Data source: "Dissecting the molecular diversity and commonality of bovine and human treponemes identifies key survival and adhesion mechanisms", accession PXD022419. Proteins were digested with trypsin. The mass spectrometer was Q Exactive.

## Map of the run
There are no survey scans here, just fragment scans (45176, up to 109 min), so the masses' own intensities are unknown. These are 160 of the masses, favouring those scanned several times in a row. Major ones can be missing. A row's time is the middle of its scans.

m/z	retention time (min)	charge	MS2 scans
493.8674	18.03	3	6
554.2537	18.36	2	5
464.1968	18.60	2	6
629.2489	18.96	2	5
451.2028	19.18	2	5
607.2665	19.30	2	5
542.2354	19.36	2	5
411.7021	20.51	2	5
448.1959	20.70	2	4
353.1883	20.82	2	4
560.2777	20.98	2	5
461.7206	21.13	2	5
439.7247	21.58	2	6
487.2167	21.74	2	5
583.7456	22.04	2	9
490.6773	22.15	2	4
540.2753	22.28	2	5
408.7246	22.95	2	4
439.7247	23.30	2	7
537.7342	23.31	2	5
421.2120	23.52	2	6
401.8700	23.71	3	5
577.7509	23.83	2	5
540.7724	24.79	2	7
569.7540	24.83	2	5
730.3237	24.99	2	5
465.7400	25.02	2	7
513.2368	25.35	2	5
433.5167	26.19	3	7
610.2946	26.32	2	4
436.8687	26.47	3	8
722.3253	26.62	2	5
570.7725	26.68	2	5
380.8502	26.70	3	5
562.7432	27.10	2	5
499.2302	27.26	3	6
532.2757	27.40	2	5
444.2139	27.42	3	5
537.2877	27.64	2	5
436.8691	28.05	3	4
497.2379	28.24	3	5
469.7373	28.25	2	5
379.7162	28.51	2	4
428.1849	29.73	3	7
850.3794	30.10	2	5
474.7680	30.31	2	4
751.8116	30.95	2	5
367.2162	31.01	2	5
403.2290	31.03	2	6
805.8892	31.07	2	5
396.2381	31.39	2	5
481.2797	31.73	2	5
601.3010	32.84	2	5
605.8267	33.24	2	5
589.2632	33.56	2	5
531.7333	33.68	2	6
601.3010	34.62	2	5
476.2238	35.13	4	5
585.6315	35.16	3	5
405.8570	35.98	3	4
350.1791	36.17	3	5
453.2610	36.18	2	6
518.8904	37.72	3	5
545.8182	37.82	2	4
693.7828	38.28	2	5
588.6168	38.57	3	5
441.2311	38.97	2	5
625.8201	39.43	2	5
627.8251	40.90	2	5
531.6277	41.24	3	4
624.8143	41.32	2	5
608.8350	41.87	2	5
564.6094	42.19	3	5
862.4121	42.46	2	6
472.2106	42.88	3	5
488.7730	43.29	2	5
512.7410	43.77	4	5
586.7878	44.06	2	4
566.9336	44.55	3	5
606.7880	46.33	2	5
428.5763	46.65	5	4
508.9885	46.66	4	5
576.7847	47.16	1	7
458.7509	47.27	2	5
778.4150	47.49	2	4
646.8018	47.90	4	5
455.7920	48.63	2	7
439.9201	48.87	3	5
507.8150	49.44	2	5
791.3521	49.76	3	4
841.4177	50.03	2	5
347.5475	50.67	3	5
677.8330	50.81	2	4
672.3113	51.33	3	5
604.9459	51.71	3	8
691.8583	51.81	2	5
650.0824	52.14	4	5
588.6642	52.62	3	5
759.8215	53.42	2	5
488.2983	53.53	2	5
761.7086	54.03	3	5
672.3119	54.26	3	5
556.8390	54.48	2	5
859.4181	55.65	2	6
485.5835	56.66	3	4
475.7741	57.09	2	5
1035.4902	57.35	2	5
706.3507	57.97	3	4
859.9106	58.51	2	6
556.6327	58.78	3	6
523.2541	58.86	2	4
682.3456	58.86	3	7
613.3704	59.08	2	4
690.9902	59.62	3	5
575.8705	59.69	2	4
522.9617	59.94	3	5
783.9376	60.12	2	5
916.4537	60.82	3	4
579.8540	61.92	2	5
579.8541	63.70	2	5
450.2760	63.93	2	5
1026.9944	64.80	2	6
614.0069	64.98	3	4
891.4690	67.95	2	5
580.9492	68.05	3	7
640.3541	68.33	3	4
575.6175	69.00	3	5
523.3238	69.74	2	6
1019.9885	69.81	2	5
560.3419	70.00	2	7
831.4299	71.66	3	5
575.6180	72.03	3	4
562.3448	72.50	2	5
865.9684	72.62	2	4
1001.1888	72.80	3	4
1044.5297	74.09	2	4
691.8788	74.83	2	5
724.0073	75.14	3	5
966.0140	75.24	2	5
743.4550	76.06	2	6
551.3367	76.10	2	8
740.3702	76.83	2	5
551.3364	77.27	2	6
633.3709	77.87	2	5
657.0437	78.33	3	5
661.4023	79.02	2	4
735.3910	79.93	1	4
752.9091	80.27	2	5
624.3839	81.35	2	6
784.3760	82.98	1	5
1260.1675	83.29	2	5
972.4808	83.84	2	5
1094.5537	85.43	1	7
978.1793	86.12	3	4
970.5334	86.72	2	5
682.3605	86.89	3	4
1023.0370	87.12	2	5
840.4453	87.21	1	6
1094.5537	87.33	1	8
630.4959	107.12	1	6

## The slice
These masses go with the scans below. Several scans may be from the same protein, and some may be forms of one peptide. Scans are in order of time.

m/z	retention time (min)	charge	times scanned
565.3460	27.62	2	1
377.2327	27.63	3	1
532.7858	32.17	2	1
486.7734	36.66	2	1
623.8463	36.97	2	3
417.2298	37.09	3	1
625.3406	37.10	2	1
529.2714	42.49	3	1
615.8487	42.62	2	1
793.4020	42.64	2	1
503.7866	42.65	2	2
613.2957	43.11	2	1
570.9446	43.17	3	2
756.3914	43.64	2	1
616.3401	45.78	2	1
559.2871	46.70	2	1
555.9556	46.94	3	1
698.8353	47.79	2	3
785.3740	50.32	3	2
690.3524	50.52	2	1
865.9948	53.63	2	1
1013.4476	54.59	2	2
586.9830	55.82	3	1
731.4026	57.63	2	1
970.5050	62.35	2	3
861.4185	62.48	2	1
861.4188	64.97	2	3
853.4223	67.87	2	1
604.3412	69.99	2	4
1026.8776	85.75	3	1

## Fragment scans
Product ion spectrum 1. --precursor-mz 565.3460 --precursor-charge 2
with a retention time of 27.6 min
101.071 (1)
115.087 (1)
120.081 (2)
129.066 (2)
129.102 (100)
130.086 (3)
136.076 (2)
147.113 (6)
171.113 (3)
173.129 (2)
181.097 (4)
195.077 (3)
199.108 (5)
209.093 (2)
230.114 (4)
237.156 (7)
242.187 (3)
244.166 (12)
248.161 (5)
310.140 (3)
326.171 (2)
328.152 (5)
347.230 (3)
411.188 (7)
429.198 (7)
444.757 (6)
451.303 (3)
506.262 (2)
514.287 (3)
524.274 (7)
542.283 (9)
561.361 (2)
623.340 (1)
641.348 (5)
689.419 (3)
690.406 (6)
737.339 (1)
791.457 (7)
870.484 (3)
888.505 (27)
Putative peptide: LKPTETLVTK, 0.99
Source protein: V-type ATP synthase alpha chain (atpA, S6A0N7, Treponema pedis)
Annotation: y(1) at 147.113, y(2) at 248.161, y(3) at 347.230, y(5) at 561.361, y(6) at 690.406, y(7) at 791.457, y(8) at 888.505, y(8) 2+ at 444.757, b(2) at 242.187, y(1)-H2O at 129.102, y(1)-NH3 at 130.086, internal PTE-H2O at 310.140, internal PTE at 328.152, internal PTET at 429.198, internal PTETL at 542.283, internal PTETLV at 641.348

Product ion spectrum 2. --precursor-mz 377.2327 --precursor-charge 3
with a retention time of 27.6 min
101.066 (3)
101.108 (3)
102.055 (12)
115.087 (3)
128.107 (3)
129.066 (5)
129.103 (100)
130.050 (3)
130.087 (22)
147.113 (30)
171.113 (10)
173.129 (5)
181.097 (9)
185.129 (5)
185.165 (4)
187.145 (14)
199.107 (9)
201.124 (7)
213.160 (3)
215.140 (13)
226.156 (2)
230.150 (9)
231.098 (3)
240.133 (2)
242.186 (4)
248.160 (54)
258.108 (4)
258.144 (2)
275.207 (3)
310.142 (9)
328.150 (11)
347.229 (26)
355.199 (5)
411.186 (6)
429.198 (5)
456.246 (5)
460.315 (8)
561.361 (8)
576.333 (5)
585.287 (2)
Same neutral mass as scan 1, at another charge and at about the same time. Recurring here: that scan's b(2), y(1), y(2), y(3) and y(5).
Putative peptide: LKPTETLVTK, 0.99
Source protein: V-type ATP synthase alpha chain (atpA, S6A0N7, Treponema pedis)
Annotation: y(1) at 147.113, y(2) at 248.160, y(3) at 347.229, y(4) at 460.315, y(5) at 561.361, b(2) at 242.186, y(1)-H2O at 129.103, y(1)-NH3 at 130.087, y(2)-H2O at 230.150, internal PTE-H2O at 310.142, internal PTE at 328.150, internal PTET at 429.198, internal KPTE at 456.246, K immonium at 101.108, E immonium at 102.055

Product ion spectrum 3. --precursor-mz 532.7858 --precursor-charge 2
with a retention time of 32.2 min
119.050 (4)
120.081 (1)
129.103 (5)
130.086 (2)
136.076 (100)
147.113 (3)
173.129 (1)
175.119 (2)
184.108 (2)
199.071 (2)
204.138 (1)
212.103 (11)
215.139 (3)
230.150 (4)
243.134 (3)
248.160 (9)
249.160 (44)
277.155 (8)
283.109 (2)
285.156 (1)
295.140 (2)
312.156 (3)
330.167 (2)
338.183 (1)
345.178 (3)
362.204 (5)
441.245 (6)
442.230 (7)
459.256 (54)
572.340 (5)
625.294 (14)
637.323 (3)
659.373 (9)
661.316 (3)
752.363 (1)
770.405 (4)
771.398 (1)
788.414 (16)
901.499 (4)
Putative peptide: YLESLPNTK, 0.99
Source protein: Uncharacterized protein (TPE_2225, S6A8Z7, Treponema pedis)
Annotation: y(1) at 147.113, y(2) at 248.160, y(3) at 362.204, y(4) at 459.256, y(5) at 572.340, y(6) at 659.373, y(7) at 788.414, y(8) at 901.499, b(2) at 277.155, y(1)-H2O at 129.103, y(1)-NH3 at 130.086, y(2)-H2O at 230.150, y(3)-NH3 at 345.178, y(4)-H2O at 441.245, y(4)-NH3 at 442.230, y(7)-H2O at 770.405, a(2) at 249.160, internal PN-CO at 184.108, internal PN at 212.103, internal LE-CO at 215.139, internal LE at 243.134, internal LES-H2O at 312.156, internal LES at 330.167, Y immonium at 136.076

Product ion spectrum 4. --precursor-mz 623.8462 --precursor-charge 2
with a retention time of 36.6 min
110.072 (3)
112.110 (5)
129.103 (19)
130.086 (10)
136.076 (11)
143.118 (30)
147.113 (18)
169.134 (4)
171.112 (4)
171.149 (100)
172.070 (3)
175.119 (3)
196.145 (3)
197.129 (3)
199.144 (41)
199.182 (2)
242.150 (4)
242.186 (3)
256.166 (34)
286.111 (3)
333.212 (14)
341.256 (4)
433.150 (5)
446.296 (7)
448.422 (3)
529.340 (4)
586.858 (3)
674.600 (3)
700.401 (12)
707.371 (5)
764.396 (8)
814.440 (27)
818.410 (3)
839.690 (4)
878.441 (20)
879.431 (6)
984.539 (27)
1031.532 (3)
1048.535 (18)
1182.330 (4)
Putative peptide: VVGINGNM[Oxidation]ISVK, 0.99
Source protein: V-type ATP synthase alpha chain (atpA, S6A0N7, Treponema pedis)
Annotation: y(1) at 147.113, y(3) at 333.212, y(4) at 446.296, y(6) at 707.371, y(7) at 764.396, y(8) at 878.441, y(10) at 1048.535, b(2) at 199.144, b(3) at 256.166, y(1)-H2O at 129.103, y(1)-NH3 at 130.086, y(7)-CH4SO at 700.401, y(8)-CH4SO at 814.440, y(10)-CH4SO at 984.539, y(10)-NH3 at 1031.532, a(2) at 171.149, internal GI-CO at 143.118, internal GI at 171.112, internal NG at 172.070, internal NGNM[Oxidation] at 433.150

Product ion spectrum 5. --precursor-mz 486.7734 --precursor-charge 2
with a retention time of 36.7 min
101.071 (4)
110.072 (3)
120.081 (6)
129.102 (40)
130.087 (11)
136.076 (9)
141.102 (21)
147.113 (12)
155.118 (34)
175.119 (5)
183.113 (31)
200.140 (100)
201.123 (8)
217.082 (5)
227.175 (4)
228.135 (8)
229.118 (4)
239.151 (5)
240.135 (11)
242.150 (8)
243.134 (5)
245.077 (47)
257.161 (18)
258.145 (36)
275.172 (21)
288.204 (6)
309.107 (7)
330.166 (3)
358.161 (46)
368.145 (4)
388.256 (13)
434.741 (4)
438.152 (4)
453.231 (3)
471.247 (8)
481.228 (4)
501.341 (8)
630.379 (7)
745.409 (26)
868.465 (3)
Putative peptide: NIDELIQK, 0.99
Source protein: Lipoprotein (TPE_1955, S6A8U3, Treponema pedis)
Annotation: y(1) at 147.113, y(2) at 275.172, y(3) at 388.256, y(4) at 501.341, y(5) at 630.379, y(6) at 745.409, b(2) at 228.135, y(1)-H2O at 129.102, y(1)-NH3 at 130.087, y(2)-H2O at 257.161, y(2)-NH3 at 258.145, a(2) at 200.140, internal ID-CO at 201.123, internal DE-CO at 217.082, internal LI at 227.175, internal ID at 229.118, internal IQ at 242.150, internal EL at 243.134, internal DE at 245.077, internal IDE at 358.161, internal IDEL at 471.247, Q immonium at 101.071

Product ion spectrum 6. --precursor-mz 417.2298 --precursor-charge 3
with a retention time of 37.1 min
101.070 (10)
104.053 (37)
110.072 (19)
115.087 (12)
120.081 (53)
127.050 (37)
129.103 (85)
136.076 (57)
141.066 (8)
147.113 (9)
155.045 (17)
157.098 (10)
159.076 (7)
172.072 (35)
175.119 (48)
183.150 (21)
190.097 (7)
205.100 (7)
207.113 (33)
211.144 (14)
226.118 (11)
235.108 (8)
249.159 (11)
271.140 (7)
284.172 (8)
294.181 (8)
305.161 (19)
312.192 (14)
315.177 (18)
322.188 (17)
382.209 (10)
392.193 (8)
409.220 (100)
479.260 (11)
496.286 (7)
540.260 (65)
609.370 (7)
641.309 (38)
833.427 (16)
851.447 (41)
Putative peptide: GNVKPLTMSFR, 0.99
Source protein: V-type ATP synthase alpha chain (atpA, S6A0N7, Treponema pedis)
Annotation: y(1) at 175.119, y(2) at 322.188, y(3) at 409.220, y(4) at 540.260, y(5) at 641.309, y(7) at 851.447, b(2) at 172.072, b(3) at 271.140, b(5) at 496.286, b(6) at 609.370, y(2)-NH3 at 305.161, y(3)-NH3 at 392.193, y(7)-H2O at 833.427, b(2)-NH3 at 155.045, b(4)-NH3 at 382.209, b(5)-NH3 at 479.260, internal PL-CO at 183.150, internal SF-CO at 207.113, internal PL at 211.144, internal SF at 235.108, internal PLT-H2O at 294.181, internal PLT at 312.192, M immonium at 104.053, F immonium at 120.081

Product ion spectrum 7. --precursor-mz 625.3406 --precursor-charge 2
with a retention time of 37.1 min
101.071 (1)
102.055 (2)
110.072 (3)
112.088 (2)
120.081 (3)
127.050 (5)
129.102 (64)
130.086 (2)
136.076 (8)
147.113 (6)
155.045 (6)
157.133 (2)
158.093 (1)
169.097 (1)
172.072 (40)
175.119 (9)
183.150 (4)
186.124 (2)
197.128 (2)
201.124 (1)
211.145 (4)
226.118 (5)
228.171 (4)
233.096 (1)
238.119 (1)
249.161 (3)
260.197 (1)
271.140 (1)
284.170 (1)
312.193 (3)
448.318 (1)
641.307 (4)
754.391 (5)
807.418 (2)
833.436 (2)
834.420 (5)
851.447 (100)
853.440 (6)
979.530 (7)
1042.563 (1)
Same neutral mass as scan 6, at another charge and at about the same time. Recurring here: that scan's b(2), b(3), y(1), y(5) and y(7).
Putative peptide: GNVKPLTMSFR, 0.99
Source protein: V-type ATP synthase alpha chain (atpA, S6A0N7, Treponema pedis)
Annotation: y(1) at 175.119, y(5) at 641.307, y(6) at 754.391, y(7) at 851.447, y(8) at 979.530, b(2) at 172.072, b(3) at 271.140, y(1)-NH3 at 158.093, y(7)-H2O at 833.436, y(7)-NH3 at 834.420, b(2)-NH3 at 155.045, internal PL-CO at 183.150, internal PL at 211.145, internal VK at 228.171, internal TM at 233.096, internal PLT at 312.193, R-NH3 immonium at 112.088, F immonium at 120.081

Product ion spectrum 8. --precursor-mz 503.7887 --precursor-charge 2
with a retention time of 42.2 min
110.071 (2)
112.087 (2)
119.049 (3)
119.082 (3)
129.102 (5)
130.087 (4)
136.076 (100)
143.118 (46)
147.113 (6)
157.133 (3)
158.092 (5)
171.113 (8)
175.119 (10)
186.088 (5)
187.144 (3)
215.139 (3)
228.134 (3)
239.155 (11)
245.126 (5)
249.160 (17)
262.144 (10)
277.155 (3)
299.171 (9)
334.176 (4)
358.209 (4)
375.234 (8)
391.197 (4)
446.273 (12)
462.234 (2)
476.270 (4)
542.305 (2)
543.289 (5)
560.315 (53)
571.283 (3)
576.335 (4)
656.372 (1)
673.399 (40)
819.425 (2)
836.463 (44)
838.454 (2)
Putative peptide: GIYLNALSR, 0.99
Source protein: V-type ATP synthase alpha chain (atpA, S6A0N7, Treponema pedis)
Annotation: y(1) at 175.119, y(3) at 375.234, y(4) at 446.273, y(5) at 560.315, y(6) at 673.399, y(7) at 836.463, b(2) at 171.113, b(3) at 334.176, y(1)-NH3 at 158.092, y(2)-NH3 at 245.126, y(3)-NH3 at 358.209, y(5)-H2O at 542.305, y(6)-NH3 at 656.372, b(5)-H2O at 543.289, a(2) at 143.118, internal NA at 186.088, internal LN at 228.134, internal IY-CO at 249.160, internal IY at 277.155, internal LNA at 299.171, internal YLN at 391.197, internal YLNA at 462.234, R-NH3 immonium at 112.087, Y immonium at 136.076

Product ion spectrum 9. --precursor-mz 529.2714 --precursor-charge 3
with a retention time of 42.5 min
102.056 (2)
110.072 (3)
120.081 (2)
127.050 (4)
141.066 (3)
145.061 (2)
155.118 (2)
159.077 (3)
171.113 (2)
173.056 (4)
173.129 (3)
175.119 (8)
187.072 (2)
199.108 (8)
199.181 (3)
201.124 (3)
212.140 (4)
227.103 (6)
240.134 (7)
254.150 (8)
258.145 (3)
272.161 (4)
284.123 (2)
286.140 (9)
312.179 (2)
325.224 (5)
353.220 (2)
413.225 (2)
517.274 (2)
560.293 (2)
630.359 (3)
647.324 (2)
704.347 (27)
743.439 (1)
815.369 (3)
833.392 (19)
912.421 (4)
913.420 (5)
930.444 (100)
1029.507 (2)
Putative peptide: GDILGTVPEGSFTHR, 0.99
Source protein: V-type ATP synthase alpha chain (atpA, S6A0N7, Treponema pedis)
Annotation: y(1) at 175.119, y(2) at 312.179, y(3) at 413.225, y(4) at 560.293, y(5) at 647.324, y(6) at 704.347, y(7) at 833.392, y(8) at 930.444, y(9) at 1029.507, b(2) at 173.056, b(3) at 286.140, y(7)-H2O at 815.369, y(8)-H2O at 912.421, y(8)-NH3 at 913.420, a(2) at 145.061, a(3) at 258.145, internal GT-H2O at 141.066, internal GT at 159.077, internal LG at 171.113, internal TV-CO at 173.129, internal EG at 187.072, internal PE-CO at 199.108, internal TV at 201.124, internal PE at 227.103, internal LGT-H2O at 254.150, internal LGT at 272.161, internal PEG at 284.123, E immonium at 102.056, H immonium at 110.072, F immonium at 120.081

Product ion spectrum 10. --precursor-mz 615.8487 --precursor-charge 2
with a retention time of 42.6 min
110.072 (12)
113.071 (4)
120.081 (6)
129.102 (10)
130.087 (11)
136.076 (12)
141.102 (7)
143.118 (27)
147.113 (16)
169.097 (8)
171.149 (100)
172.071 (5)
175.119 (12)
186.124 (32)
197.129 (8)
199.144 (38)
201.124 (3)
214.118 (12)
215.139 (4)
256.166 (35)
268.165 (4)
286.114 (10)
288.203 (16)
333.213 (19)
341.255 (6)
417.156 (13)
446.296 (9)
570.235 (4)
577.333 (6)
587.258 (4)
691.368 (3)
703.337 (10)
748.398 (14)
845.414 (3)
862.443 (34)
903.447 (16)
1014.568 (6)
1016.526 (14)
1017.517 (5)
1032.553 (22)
Against scan 4, the neutral mass is about 15.99 Da lighter. The peaks in common include scan 4's b(2), b(3), y(1), y(3) and y(4). Moved by the same mass: scan 4's y(7) to 748.398, y(8) to 862.443, y(10) to 1032.553.
Putative peptide: VVGINGNMISVK, 0.99
Source protein: V-type ATP synthase alpha chain (atpA, S6A0N7, Treponema pedis)
Annotation: y(1) at 147.113, y(3) at 333.213, y(4) at 446.296, y(5) at 577.333, y(7) at 748.398, y(8) at 862.443, y(10) at 1032.553, b(2) at 199.144, b(3) at 256.166, y(1)-H2O at 129.102, y(1)-NH3 at 130.087, y(8)-NH3 at 845.414, a(2) at 171.149, internal NG at 172.071, internal IS at 201.124, internal NGN at 286.114, internal NGNM at 417.156

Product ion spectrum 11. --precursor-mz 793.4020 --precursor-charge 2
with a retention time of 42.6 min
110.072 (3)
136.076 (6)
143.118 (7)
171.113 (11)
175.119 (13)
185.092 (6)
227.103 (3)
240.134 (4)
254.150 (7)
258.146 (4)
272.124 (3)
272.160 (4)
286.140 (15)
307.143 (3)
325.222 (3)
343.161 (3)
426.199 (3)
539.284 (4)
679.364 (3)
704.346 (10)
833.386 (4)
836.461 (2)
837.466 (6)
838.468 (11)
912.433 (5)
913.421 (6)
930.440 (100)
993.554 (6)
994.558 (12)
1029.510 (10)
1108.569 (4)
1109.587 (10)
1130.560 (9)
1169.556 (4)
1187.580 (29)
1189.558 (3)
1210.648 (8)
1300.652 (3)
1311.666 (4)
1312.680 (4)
The same neutral mass as scan 9, at another charge and at about the same time. The peaks in common include scan 9's b(3), y(1), y(6), y(7), y(8) and y(9).
Putative peptide: GDILGTVPEGSFTHR, 0.98
Source protein: V-type ATP synthase alpha chain (atpA, S6A0N7, Treponema pedis)
Annotation: y(1) at 175.119, y(6) at 704.346, y(7) at 833.386, y(8) at 930.440, y(9) at 1029.510, y(10) at 1130.560, y(11) at 1187.580, y(12) at 1300.652, b(3) at 286.140, y(8)-H2O at 912.433, y(8)-NH3 at 913.421, y(11)-H2O at 1169.556, b(6)-H2O at 539.284, a(3) at 258.146, internal LG-CO at 143.118, internal LG at 171.113, internal PE at 227.103, internal LGT-H2O at 254.150, internal LGT at 272.160, H immonium at 110.072

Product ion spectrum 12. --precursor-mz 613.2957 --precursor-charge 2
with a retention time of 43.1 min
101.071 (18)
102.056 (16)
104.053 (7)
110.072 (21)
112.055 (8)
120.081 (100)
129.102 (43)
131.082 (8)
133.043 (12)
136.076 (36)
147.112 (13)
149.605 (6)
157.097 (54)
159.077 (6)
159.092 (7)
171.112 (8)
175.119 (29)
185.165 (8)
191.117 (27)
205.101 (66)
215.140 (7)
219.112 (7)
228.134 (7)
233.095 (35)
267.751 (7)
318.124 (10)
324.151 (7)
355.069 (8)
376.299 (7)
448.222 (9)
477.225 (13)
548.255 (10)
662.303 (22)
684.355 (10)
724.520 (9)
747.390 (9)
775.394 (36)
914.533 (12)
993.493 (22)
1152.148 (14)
Putative peptide: TMAFLNAAAC[Carbamidomethyl]R, 0.99
Source protein: Selenide, water dikinase (selD, S5ZZ22, Treponema pedis)
Annotation: y(1) at 175.119, y(4) at 477.225, y(5) at 548.255, y(6) at 662.303, y(7) at 775.394, y(9) at 993.493, b(2) at 233.095, y(2)-NH3 at 318.124, a(2) at 205.101, internal AF-CO at 191.117, internal AF at 219.112, internal LN at 228.134, M immonium at 104.053, F immonium at 120.081, C(cam) immonium at 133.043

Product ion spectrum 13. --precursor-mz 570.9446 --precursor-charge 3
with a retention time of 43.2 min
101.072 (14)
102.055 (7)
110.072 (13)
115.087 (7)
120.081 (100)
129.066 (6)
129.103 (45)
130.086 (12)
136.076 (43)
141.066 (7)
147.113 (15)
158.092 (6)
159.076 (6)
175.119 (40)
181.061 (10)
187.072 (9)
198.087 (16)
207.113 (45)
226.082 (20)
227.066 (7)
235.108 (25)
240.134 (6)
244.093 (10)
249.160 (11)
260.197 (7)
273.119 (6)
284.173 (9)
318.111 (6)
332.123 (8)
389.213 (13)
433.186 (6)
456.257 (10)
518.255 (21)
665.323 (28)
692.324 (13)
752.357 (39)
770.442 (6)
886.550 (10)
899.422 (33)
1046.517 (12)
Putative peptide: ADMAYIGAEGYITAHK, 0.90
Source protein: Lipoprotein (TPE_1955, S6A8U3, Treponema pedis)
Annotation: y(1) at 147.113, y(2) at 284.173, y(4) at 456.257, b(2) at 187.072, b(3) at 318.111, y(1)-H2O at 129.103, y(1)-NH3 at 130.086, a(2) at 159.076, E immonium at 102.055, H immonium at 110.072, Y immonium at 136.076
Further peaks fit a co-eluting peptide: QDFSFEVDR (2+, m/z 571.76): y(1) at 175.119, b(2) at 244.093, y(3) at 389.213, y(4) at 518.255, y(5) at 665.323, y(6) at 752.357, y(7) at 899.422

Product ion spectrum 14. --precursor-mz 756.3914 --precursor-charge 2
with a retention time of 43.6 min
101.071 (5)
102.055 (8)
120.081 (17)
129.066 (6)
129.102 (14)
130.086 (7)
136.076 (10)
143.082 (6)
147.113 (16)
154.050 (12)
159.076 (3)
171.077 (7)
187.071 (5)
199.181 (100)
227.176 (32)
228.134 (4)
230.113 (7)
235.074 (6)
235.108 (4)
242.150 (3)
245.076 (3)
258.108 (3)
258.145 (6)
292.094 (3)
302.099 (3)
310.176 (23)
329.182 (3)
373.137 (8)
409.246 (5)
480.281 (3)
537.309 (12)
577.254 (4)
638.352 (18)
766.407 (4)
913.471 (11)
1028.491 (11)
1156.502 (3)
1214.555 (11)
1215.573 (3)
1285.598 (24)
Putative peptide: LIAGEDFQTGAVYK, 0.99
Source protein: Lipoprotein (TPE_1955, S6A8U3, Treponema pedis)
Annotation: y(1) at 147.113, y(2) at 310.176, y(3) at 409.246, y(4) at 480.281, y(5) at 537.309, y(6) at 638.352, y(7) at 766.407, y(8) at 913.471, y(9) at 1028.491, y(11) at 1214.555, y(12) at 1285.598, b(2) at 227.176, y(1)-H2O at 129.102, y(1)-NH3 at 130.086, a(2) at 199.181, internal AG at 129.066, internal TG at 159.076, internal GE at 187.071, internal GAV at 228.134, internal QT at 230.113, internal IAG at 242.150, internal ED at 245.076, internal AGE at 258.108, internal GED at 302.099, internal TGAV at 329.182, internal AGED at 373.137, Q immonium at 101.071, E immonium at 102.055, F immonium at 120.081, Y immonium at 136.076

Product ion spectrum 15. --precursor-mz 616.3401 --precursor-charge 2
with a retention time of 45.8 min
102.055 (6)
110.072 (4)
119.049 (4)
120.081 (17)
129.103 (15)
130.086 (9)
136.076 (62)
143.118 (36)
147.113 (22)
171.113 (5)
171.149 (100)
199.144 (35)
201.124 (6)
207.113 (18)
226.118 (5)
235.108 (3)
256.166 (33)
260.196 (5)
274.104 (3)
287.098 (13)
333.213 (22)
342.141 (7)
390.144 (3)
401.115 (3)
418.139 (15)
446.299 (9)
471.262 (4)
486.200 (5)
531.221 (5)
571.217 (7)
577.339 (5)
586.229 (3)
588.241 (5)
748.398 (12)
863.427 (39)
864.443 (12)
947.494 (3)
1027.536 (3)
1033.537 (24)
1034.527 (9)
Relative to scan 10, the neutral mass is about 0.98 Da heavier. Recurring here: that scan's b(2), b(3), y(1), y(3), y(4), y(5) and y(7). Moved by the same mass: scan 10's y(8) to 863.427, y(10) to 1033.537.
Putative peptide: VVGIN[Deamidated]GNMISVK, 0.98
Source protein: V-type ATP synthase alpha chain (atpA, S6A0N7, Treponema pedis)
Annotation: y(1) at 147.113, y(3) at 333.213, y(4) at 446.299, y(5) at 577.339, y(7) at 748.398, y(8) at 863.427, y(10) at 1033.537, b(2) at 199.144, b(3) at 256.166, y(1)-H2O at 129.103, y(1)-NH3 at 130.086, a(2) at 171.149, internal GI-CO at 143.118, internal GI at 171.113, internal IS at 201.124, internal N[Deamidated]GN at 287.098, internal N[Deamidated]GNM at 418.139

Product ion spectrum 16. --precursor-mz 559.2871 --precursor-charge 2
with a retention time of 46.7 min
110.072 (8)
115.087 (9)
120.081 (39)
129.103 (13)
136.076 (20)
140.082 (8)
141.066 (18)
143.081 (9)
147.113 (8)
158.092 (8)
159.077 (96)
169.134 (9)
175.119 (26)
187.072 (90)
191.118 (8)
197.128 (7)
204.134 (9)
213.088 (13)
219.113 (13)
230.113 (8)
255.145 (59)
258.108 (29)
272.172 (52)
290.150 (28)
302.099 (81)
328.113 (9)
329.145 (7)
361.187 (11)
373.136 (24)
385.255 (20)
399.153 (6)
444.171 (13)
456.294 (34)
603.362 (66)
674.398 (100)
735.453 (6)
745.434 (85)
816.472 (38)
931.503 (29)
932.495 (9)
Putative peptide: DADAAAFAIPR, 0.99
Source protein: Lipoprotein (TPE_1955, S6A8U3, Treponema pedis)
Annotation: y(1) at 175.119, y(2) at 272.172, y(3) at 385.255, y(4) at 456.294, y(5) at 603.362, y(6) at 674.398, y(7) at 745.434, y(8) at 816.472, y(9) at 931.503, b(2) at 187.072, b(3) at 302.099, b(4) at 373.136, b(5) at 444.171, y(1)-NH3 at 158.092, y(2)-NH3 at 255.145, a(2) at 159.077, internal AA-CO at 115.087, internal AA at 143.081, internal AF-CO at 191.118, internal AF at 219.113, internal ADA at 258.108, internal AAF at 290.150, internal ADAA at 329.145, internal AAAF at 361.187, F immonium at 120.081

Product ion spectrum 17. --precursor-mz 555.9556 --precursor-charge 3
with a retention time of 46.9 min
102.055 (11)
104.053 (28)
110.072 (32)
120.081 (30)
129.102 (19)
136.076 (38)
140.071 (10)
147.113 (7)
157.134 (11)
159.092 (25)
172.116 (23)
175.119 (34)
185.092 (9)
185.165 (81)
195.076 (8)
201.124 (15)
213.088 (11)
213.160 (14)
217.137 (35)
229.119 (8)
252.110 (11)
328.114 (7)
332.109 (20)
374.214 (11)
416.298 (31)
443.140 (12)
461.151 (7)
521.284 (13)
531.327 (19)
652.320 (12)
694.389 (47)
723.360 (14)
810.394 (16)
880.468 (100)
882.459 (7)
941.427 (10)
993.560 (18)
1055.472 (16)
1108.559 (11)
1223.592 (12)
Putative peptide: LVETDDIWYDKIR, 0.99
Source protein: Lipoprotein (TPE_1955, S6A8U3, Treponema pedis)
Annotation: y(1) at 175.119, y(3) at 416.298, y(4) at 531.327, y(5) at 694.389, y(6) at 880.468, y(7) at 993.560, b(2) at 213.160, a(2) at 185.165, internal VE-CO at 201.124, internal VE at 229.119, internal TDD at 332.109, internal ETDD at 461.151, E immonium at 102.055, Y immonium at 136.076, W immonium at 159.092
Further peaks fit a co-eluting peptide: MIINHNMSAMFAQR (3+, m/z 555.27): y(3) at 374.214, y(4) at 521.284, y(5) at 652.320, b(6) at 723.360, y(7) at 810.394, y(9) at 1055.472

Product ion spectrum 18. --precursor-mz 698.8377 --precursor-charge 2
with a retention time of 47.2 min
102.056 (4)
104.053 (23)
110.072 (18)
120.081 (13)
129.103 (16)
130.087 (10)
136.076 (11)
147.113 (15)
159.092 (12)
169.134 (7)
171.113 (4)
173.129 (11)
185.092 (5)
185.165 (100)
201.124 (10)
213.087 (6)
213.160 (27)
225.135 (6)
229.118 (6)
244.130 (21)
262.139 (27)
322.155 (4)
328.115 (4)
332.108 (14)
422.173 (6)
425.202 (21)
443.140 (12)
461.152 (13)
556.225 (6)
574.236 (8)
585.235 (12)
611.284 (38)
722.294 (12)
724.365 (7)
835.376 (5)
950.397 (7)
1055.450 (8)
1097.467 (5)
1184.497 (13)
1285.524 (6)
Against scan 17, this peptide measures about 269.18 Da lighter. Shared peaks include scan 17's b(2). Shifted by that mass: that scan's y(3) to 147.113 (y(1) here), y(4) to 262.139 (y(2) here), y(5) to 425.202 (y(3) here), y(6) to 611.284 (y(4) here), y(7) to 724.365 (y(5) here).
Putative peptide: LVETDDIWYDK, 0.99
Source protein: Lipoprotein (TPE_1955, S6A8U3, Treponema pedis)
Annotation: y(1) at 147.113, y(2) at 262.139, y(3) at 425.202, y(4) at 611.284, y(5) at 724.365, y(8) at 1055.450, y(9) at 1184.497, b(2) at 213.160, y(1)-H2O at 129.103, y(1)-NH3 at 130.087, y(2)-H2O at 244.130, a(2) at 185.165, internal VE-CO at 201.124, internal VE at 229.118, internal TDD at 332.108, internal ETDD at 461.152, E immonium at 102.056, Y immonium at 136.076, W immonium at 159.092
Further peaks fit a co-eluting peptide: LGMFDLHYC[Carbamidomethyl]DK (2+, m/z 699.81): b(2) at 171.113, y(3) at 422.173, y(4) at 585.235, y(5) at 722.294, y(6) at 835.376, y(7) at 950.397, y(8) at 1097.467, y(10) at 1285.524

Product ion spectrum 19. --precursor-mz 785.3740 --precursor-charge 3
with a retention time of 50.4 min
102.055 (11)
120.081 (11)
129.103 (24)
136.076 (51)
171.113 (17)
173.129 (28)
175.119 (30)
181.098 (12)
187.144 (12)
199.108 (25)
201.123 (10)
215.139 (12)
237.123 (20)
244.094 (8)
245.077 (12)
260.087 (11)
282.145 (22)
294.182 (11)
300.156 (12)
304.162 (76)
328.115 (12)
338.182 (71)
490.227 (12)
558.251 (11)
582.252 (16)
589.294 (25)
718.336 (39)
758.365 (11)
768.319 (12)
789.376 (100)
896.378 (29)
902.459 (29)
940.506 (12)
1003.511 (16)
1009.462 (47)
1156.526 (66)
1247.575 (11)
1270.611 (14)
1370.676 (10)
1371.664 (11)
Putative peptide: SIKNEGEYSVDETIAEVADER, 0.99
Source protein: V-type ATP synthase alpha chain (atpA, S6A0N7, Treponema pedis)
Annotation: y(1) at 175.119, y(2) at 304.162, y(4) at 490.227, y(5) at 589.294, y(6) at 718.336, y(7) at 789.376, y(8) at 902.459, y(9) at 1003.511, y(11) at 1247.575, b(2) at 201.123, b(7) at 758.365, a(2) at 173.129, internal VA at 171.113, internal TI-CO at 187.144, internal TI at 215.139, internal NE at 244.094, internal DE at 245.077, E immonium at 102.055, Y immonium at 136.076
Further peaks fit a co-eluting peptide: TPTLFIQADEDYR (2+, m/z 784.88): b(2) at 199.108, b(3) at 300.156, y(2) at 338.182, y(4) at 582.252, y(6) at 768.319, y(7) at 896.378, y(8) at 1009.462, y(9) at 1156.526

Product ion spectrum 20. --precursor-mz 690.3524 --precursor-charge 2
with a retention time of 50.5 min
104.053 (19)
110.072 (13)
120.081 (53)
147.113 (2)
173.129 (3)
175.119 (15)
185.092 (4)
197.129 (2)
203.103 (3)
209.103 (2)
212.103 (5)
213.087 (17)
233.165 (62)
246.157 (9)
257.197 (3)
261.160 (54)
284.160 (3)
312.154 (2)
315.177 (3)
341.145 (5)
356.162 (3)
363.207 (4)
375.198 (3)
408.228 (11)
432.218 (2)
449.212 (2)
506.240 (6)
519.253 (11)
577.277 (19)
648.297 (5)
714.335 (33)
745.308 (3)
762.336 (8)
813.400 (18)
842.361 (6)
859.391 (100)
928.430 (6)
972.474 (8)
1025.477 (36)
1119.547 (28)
Putative peptide: FIFLPNESGEAR, 0.99
Source protein: Lipoprotein (TPE_1955, S6A8U3, Treponema pedis)
Annotation: y(1) at 175.119, y(2) at 246.157, y(3) at 375.198, y(4) at 432.218, y(5) at 519.253, y(6) at 648.297, y(7) at 762.336, y(8) at 859.391, y(9) at 972.474, y(10) at 1119.547, b(2) at 261.160, b(3) at 408.228, y(7)-NH3 at 745.308, y(8)-NH3 at 842.361, a(2) at 233.165, internal PN at 212.103, internal PNE at 341.145, F immonium at 120.081

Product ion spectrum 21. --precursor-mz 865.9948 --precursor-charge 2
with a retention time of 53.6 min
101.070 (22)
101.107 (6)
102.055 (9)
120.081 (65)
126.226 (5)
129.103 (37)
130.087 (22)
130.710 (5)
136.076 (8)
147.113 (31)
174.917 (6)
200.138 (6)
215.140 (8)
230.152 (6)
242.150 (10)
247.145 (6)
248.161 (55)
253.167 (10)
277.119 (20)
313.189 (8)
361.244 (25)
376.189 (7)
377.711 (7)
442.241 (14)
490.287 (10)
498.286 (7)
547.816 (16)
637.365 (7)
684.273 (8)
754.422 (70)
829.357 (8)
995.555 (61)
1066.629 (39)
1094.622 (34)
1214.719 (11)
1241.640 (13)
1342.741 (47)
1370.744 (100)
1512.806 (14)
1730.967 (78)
Putative peptide: IRGDIAQLQVFEITK, 0.99
Source protein: V-type ATP synthase alpha chain (atpA, S6A0N7, Treponema pedis)
Annotation: y(1) at 147.113, y(2) at 248.161, y(3) at 361.244, y(4) at 490.287, y(5) at 637.365, b(4) at 442.241, b(7) at 754.422, b(7) 2+ at 377.711, b(9) at 995.555, b(9) 2+ at 498.286, b(10) at 1094.622, b(10) 2+ at 547.816, b(12) at 1370.744, y(1)-H2O at 129.103, y(1)-NH3 at 130.087, y(2)-H2O at 230.152, b(2)-NH3 at 253.167, a(12) at 1342.741, internal IT at 215.140, internal QL at 242.150, internal VF at 247.145, internal FE at 277.119, internal IAQ at 313.189, internal VFE at 376.189, Q immonium at 101.070, K immonium at 101.107, E immonium at 102.055, F immonium at 120.081

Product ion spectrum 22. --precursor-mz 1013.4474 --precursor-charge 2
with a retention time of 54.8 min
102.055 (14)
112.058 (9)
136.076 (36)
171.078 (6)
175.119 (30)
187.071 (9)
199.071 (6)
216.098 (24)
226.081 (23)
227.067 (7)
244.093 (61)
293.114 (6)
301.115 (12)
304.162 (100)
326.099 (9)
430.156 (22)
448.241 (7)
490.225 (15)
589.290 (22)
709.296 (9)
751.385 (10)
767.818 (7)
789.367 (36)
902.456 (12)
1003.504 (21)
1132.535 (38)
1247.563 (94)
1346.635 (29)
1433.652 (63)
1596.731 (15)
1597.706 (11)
Relative to scan 19, the neutral mass is about 328.22 Da lighter. The peaks in common include that scan's y(1), y(2), y(4), y(5), y(7), y(8), y(9) and y(11). Shifted by that mass: that scan's b(7) to 430.156 (b(4) here).
Putative peptide: NEGEYSVDETIAEVADER, 0.99
Source protein: V-type ATP synthase alpha chain (atpA, S6A0N7, Treponema pedis)
Annotation: y(1) at 175.119, y(2) at 304.162, y(4) at 490.225, y(5) at 589.290, y(7) at 789.367, y(8) at 902.456, y(9) at 1003.504, y(10) at 1132.535, y(11) at 1247.563, y(12) at 1346.635, y(13) at 1433.652, y(14) at 1596.731, b(2) at 244.093, b(3) at 301.115, b(4) at 430.156, b(2)-H2O at 226.081, b(2)-NH3 at 227.067, a(2) at 216.098, internal EG at 187.071, internal EY at 293.114, E immonium at 102.055, Y immonium at 136.076

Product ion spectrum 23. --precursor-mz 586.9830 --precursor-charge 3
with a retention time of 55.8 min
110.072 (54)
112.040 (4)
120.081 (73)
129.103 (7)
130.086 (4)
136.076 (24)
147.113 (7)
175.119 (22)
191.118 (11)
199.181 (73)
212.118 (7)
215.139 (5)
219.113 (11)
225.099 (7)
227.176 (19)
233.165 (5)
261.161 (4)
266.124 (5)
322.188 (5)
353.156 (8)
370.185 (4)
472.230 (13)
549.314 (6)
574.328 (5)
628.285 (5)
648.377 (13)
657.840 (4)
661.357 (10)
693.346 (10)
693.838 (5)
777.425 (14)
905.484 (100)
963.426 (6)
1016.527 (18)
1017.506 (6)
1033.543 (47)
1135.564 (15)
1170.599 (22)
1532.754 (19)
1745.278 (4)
Putative peptide: ILFAGSHQGAEVNLFR, 0.99
Source protein: Lipoprotein (TPE_1955, S6A8U3, Treponema pedis)
Annotation: y(1) at 175.119, y(2) at 322.188, y(4) at 549.314, y(5) at 648.377, y(6) at 777.425, y(8) at 905.484, y(9) at 1033.543, y(10) at 1170.599, y(13) 2+ at 693.346, y(14) at 1532.754, b(2) at 227.176, y(9)-NH3 at 1016.527, a(2) at 199.181, internal FA-CO at 191.118, internal FA at 219.113, internal SH at 225.099, internal LF-CO at 233.165, internal LF at 261.161, internal HQ at 266.124, internal SHQ at 353.156, H immonium at 110.072, F immonium at 120.081

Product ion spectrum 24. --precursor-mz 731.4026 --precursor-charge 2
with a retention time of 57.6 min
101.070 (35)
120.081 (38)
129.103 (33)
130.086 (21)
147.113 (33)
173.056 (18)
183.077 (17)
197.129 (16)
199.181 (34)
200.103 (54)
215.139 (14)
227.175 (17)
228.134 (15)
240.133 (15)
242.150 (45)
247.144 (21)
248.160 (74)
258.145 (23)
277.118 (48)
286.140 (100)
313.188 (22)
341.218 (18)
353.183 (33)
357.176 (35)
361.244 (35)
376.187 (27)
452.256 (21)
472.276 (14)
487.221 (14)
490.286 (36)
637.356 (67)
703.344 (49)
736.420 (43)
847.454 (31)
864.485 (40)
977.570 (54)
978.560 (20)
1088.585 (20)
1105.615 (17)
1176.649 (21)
Relative to scan 21, this peptide measures about 269.18 Da lighter. Shared peaks include scan 21's y(1), y(2), y(3), y(4) and y(5). Shifted by that mass: scan 21's b(4) to 173.056 (b(2) here).
Putative peptide: GDIAQLQVFEITK, 0.99
Source protein: V-type ATP synthase alpha chain (atpA, S6A0N7, Treponema pedis)
Annotation: y(1) at 147.113, y(2) at 248.160, y(3) at 361.244, y(4) at 490.286, y(5) at 637.356, y(6) at 736.420, y(7) at 864.485, y(8) at 977.570, y(9) at 1105.615, y(10) at 1176.649, b(2) at 173.056, b(3) at 286.140, b(4) at 357.176, y(1)-H2O at 129.103, y(1)-NH3 at 130.086, y(4)-H2O at 472.276, y(7)-NH3 at 847.454, y(9)-NH3 at 1088.585, a(3) at 258.145, internal IT-H2O at 197.129, internal AQ at 200.103, internal IT at 215.139, internal QV at 228.134, internal QL at 242.150, internal VF at 247.144, internal FE at 277.118, internal IAQ at 313.188, internal LQV at 341.218, internal VFE at 376.187, Q immonium at 101.070, F immonium at 120.081

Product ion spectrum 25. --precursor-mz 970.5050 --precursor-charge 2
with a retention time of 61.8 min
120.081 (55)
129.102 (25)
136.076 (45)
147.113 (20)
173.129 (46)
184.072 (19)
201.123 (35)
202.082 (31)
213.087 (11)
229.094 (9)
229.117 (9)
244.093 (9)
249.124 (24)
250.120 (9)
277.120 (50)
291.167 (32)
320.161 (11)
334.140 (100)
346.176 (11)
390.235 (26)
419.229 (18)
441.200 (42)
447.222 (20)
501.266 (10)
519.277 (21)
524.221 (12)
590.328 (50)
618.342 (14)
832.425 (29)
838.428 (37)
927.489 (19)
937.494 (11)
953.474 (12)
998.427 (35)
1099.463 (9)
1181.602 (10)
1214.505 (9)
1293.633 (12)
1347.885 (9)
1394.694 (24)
Putative peptide: FEGLVTLNEVGYVEVGSK, 0.99
Source protein: V-type ATP synthase alpha chain (atpA, S6A0N7, Treponema pedis)
Annotation: y(1) at 147.113, y(3) at 291.167, y(4) at 390.235, y(5) at 519.277, y(6) at 618.342, y(8) at 838.428, y(9) at 937.494, b(2) at 277.120, b(3) at 334.140, b(4) at 447.222, y(1)-H2O at 129.102, y(5)-H2O at 501.266, a(2) at 249.124, a(4) at 419.229, internal VT-CO at 173.129, internal VT at 201.123, internal EV at 229.117, internal NE at 244.093, internal VGY at 320.161, F immonium at 120.081, Y immonium at 136.076

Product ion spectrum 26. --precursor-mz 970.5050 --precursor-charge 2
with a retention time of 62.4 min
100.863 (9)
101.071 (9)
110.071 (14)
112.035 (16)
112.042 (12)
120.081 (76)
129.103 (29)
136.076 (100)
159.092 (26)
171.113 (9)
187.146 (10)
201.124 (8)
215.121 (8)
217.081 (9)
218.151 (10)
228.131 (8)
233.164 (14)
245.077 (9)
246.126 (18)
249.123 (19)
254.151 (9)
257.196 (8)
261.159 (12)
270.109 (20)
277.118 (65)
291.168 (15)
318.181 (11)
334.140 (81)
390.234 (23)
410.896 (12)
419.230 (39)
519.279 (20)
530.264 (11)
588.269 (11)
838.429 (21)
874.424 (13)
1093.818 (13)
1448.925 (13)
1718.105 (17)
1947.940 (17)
Same precursor as scan 25. Recurring here: scan 25's b(2), b(3), y(3), y(4), y(5) and y(8).
Putative peptide: FEGLVTLNEVGYVEVGSK, 0.90
Source protein: V-type ATP synthase alpha chain (atpA, S6A0N7, Treponema pedis)
Annotation: y(3) at 291.168, y(4) at 390.234, y(5) at 519.279, y(8) at 838.429, b(2) at 277.118, b(3) at 334.140, y(1)-H2O at 129.103, a(2) at 249.123, internal GL at 171.113, internal VT at 201.124, internal VGYV at 419.230, F immonium at 120.081, Y immonium at 136.076

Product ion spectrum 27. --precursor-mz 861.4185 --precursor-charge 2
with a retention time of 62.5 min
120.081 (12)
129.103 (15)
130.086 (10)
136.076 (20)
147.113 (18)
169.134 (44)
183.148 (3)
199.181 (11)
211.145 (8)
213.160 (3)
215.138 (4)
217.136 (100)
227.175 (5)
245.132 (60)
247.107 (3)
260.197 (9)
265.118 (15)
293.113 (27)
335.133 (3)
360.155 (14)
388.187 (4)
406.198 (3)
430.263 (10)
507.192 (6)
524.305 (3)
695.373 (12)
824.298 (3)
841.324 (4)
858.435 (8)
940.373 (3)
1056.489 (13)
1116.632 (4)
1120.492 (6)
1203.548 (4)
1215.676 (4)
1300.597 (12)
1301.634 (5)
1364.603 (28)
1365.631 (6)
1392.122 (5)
Putative peptide: IMLPFDM[Oxidation]YGNYTLK, 0.99
Source protein: V-type ATP synthase alpha chain (atpA, S6A0N7, Treponema pedis)
Annotation: y(1) at 147.113, y(2) at 260.197, y(4) at 524.305, y(6) at 695.373, y(7) at 858.435, y(9) at 1120.492, y(11) at 1364.603, b(2) at 245.132, y(1)-H2O at 129.103, y(1)-NH3 at 130.086, a(2) at 217.136, internal LP-CO at 183.148, internal LP at 211.145, internal TL at 215.138, internal YT-H2O at 247.107, internal YT at 265.118, internal YGN at 335.133, internal PFD at 360.155, internal PFDM[Oxidation] at 507.192, F immonium at 120.081, Y immonium at 136.076

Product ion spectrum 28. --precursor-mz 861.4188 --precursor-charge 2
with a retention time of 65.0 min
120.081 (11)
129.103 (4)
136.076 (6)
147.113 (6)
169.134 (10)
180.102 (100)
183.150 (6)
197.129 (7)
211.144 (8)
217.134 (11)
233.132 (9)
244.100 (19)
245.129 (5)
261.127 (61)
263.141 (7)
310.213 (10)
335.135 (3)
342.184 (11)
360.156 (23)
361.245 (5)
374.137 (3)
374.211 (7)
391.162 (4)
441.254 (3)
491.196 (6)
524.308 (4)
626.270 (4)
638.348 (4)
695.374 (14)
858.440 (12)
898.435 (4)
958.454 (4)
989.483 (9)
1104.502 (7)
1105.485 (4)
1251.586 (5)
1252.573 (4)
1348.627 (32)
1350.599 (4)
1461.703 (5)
The same precursor as scan 27, but 2 min later. A modification may sit on another residue here, which would move the fragments between the two sites. Recurring here: that scan's y(1), y(4), y(6) and y(7).
Putative peptide: IM[Oxidation]LPFDMYGNYTLK, 0.99
Source protein: V-type ATP synthase alpha chain (atpA, S6A0N7, Treponema pedis)
Annotation: y(1) at 147.113, y(3) at 361.245, y(4) at 524.308, y(5) at 638.348, y(6) at 695.374, y(7) at 858.440, y(8) at 989.483, y(9) at 1104.502, y(11) at 1348.627, y(12) at 1461.703, b(2) at 261.127, b(3) at 374.211, y(1)-H2O at 129.103, b(2)-CH4SO at 197.129, b(3)-CH4SO at 310.213, a(2) at 233.132, internal LP-CO at 183.150, internal LP at 211.144, internal PF-CO at 217.134, internal PF at 245.129, internal YGN at 335.135, internal PFD at 360.156, internal PFDM at 491.196, F immonium at 120.081, Y immonium at 136.076

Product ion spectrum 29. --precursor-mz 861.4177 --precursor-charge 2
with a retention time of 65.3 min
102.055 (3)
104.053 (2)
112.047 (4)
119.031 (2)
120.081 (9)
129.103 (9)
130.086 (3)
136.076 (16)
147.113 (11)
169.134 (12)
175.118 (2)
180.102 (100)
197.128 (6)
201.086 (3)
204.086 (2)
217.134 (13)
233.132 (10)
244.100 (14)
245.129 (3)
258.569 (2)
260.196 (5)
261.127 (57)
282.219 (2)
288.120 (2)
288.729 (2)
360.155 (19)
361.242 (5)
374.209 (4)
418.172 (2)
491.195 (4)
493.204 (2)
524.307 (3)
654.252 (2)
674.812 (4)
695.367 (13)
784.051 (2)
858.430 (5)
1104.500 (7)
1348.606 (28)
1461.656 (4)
Same precursor as scan 27, but 3 min later. A modification may sit on another residue here, which would move the fragments between the two sites. Shared peaks include scan 27's y(1), y(2), y(4), y(6) and y(7).
Putative peptide: IM[Oxidation]LPFDMYGNYTLK, 0.99
Source protein: V-type ATP synthase alpha chain (atpA, S6A0N7, Treponema pedis)
Annotation: y(1) at 147.113, y(2) at 260.196, y(3) at 361.242, y(4) at 524.307, y(6) at 695.367, y(7) at 858.430, y(9) at 1104.500, y(11) at 1348.606, y(11) 2+ at 674.812, b(2) at 261.127, b(3) at 374.209, y(1)-H2O at 129.103, y(1)-NH3 at 130.086, b(2)-CH4SO at 197.128, a(2) at 233.132, internal PF-CO at 217.134, internal PF at 245.129, internal PFD at 360.155, internal PFDM at 491.195, internal PFDMY at 654.252, M immonium at 104.053, F immonium at 120.081, Y immonium at 136.076

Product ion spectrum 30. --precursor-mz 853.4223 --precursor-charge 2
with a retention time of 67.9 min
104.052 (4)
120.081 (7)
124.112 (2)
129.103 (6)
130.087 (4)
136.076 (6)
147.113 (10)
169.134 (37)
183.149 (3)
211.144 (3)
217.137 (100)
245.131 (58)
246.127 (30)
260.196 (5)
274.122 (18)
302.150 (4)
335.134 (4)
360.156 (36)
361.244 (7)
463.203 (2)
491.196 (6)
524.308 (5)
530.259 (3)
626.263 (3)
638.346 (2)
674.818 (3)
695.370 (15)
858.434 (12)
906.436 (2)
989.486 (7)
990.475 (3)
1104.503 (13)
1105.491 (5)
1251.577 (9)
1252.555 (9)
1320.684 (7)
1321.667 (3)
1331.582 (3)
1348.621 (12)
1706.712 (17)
Against scan 29, the neutral mass is about 15.99 Da lighter. Shared peaks include scan 29's y(2), y(3), y(4), y(6), y(7), y(9), y(11) and y(11) 2+. Moved by the same mass: scan 29's b(2) to 245.131.
Putative peptide: IMLPFDMYGNYTLK, 0.99
Source protein: V-type ATP synthase alpha chain (atpA, S6A0N7, Treponema pedis)
Annotation: y(1) at 147.113, y(2) at 260.196, y(3) at 361.244, y(4) at 524.308, y(5) at 638.346, y(6) at 695.370, y(7) at 858.434, y(9) at 1104.503, y(10) at 1251.577, y(11) at 1348.621, y(11) 2+ at 674.818, b(2) at 245.131, y(1)-H2O at 129.103, y(1)-NH3 at 130.087, a(2) at 217.137, internal LP-CO at 183.149, internal LP at 211.144, internal YGN at 335.134, internal PFD at 360.156, internal PFDM at 491.196, M immonium at 104.052, F immonium at 120.081, Y immonium at 136.076

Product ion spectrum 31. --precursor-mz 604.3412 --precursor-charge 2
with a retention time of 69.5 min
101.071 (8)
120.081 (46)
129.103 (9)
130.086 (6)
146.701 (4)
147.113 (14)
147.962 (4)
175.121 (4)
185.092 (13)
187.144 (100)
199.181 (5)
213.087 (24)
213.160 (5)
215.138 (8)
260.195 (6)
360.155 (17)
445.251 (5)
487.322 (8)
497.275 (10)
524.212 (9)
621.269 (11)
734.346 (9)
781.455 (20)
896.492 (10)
Putative peptide: TLPDFFNILK, 0.99
Source protein: Uncharacterized protein (TPE_2225, S6A8Z7, Treponema pedis)
Annotation: y(1) at 147.113, y(2) at 260.195, y(4) at 487.322, y(6) at 781.455, y(7) at 896.492, y(8) 2+ at 497.275, b(2) at 215.138, y(1)-H2O at 129.103, y(1)-NH3 at 130.086, a(2) at 187.144, internal PD-CO at 185.092, internal PD at 213.087, internal PDF at 360.155, internal DFFN at 524.212, internal PDFFN at 621.269, internal PDFFNI at 734.346, F immonium at 120.081

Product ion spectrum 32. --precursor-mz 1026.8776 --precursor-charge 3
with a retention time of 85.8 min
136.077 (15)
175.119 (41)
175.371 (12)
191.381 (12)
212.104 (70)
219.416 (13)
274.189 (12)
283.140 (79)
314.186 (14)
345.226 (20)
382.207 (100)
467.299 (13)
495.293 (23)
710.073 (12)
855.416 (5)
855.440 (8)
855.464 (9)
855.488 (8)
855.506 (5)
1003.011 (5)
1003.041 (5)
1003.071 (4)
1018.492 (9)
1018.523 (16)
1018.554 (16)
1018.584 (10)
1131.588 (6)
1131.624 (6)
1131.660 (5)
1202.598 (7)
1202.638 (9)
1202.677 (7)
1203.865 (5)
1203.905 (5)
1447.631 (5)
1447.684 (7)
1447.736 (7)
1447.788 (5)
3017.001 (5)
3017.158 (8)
Putative peptide: NPAVIPILTNSGPSGTLEDALYYSFIAVR, 0.90
Source protein: Lipoprotein (TPE_1955, S6A8U3, Treponema pedis)
Annotation: y(1) at 175.119, y(2) at 274.189, y(3) at 345.226, y(7) at 855.464, y(8) at 1018.523, y(9) at 1131.624, y(10) at 1202.638, b(2) at 212.104, b(3) at 283.140, b(4) at 382.207, b(5) at 495.293, a(5) at 467.299, Y immonium at 136.077

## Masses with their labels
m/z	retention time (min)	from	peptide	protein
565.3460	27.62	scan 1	LKPTETLVTK	atpA
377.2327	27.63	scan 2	LKPTETLVTK	atpA
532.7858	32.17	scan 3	YLESLPNTK	Uncharacterized protein (S6A8Z7)
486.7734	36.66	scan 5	NIDELIQK	Lipoprotein (S6A8U3)
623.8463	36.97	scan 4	VVGINGNM[Oxidation]ISVK	atpA
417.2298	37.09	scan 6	GNVKPLTMSFR	atpA
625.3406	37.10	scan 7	GNVKPLTMSFR	atpA
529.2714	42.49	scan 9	GDILGTVPEGSFTHR	atpA
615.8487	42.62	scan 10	VVGINGNMISVK	atpA
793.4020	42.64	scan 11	GDILGTVPEGSFTHR	atpA
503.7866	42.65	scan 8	GIYLNALSR	atpA
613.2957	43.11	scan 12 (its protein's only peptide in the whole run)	TMAFLNAAAC[Carbamidomethyl]R	selD (rests on one peptide)
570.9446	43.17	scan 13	ADMAYIGAEGYITAHK	Lipoprotein (S6A8U3)
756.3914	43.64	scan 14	LIAGEDFQTGAVYK	Lipoprotein (S6A8U3)
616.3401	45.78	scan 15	VVGIN[Deamidated]GNMISVK	atpA
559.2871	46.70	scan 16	DADAAAFAIPR	Lipoprotein (S6A8U3)
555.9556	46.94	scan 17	LVETDDIWYDKIR	Lipoprotein (S6A8U3)
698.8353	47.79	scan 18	LVETDDIWYDK	Lipoprotein (S6A8U3)
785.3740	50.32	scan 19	SIKNEGEYSVDETIAEVADER	atpA
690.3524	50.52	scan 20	FIFLPNESGEAR	Lipoprotein (S6A8U3)
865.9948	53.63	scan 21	IRGDIAQLQVFEITK	atpA
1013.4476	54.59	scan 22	NEGEYSVDETIAEVADER	atpA
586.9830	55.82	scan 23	ILFAGSHQGAEVNLFR	Lipoprotein (S6A8U3)
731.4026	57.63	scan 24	GDIAQLQVFEITK	atpA
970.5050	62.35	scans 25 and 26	FEGLVTLNEVGYVEVGSK	atpA
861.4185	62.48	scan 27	IMLPFDM[Oxidation]YGNYTLK	atpA
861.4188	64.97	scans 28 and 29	IM[Oxidation]LPFDMYGNYTLK	atpA
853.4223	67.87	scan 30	IMLPFDMYGNYTLK	atpA
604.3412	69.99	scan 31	TLPDFFNILK	Uncharacterized protein (S6A8Z7)
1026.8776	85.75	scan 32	NPAVIPILTNSGPSGTLEDALYYSFIAVR	Lipoprotein (S6A8U3)

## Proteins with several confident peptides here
- Scans 1, 2, 4, 6, 7, 8, 9, 10, 11, 15, 19, 21, 22, 24, 25, 26, 27, 28, 29 and 30: 11 peptides of V-type ATP synthase alpha chain (atpA, S6A0N7, Treponema pedis). These scans cover residues 8-37, 46-60, 109-117, 136-196 and 210-219 of its 591 residues.
- Scans 3 and 31: 2 peptides of Uncharacterized protein (TPE_2225, S6A8Z7, Treponema pedis). These scans cover residues 93-111 of its 137 residues.
- Scans 5, 13, 14, 16, 17, 18, 20, 23 and 32: 9 peptides of Lipoprotein (TPE_1955, S6A8U3, Treponema pedis). These scans cover residues 36-47, 86-101, 103-131, 180-187, 194-209, 211-221, 228-241 and 322-334 of its 338 residues.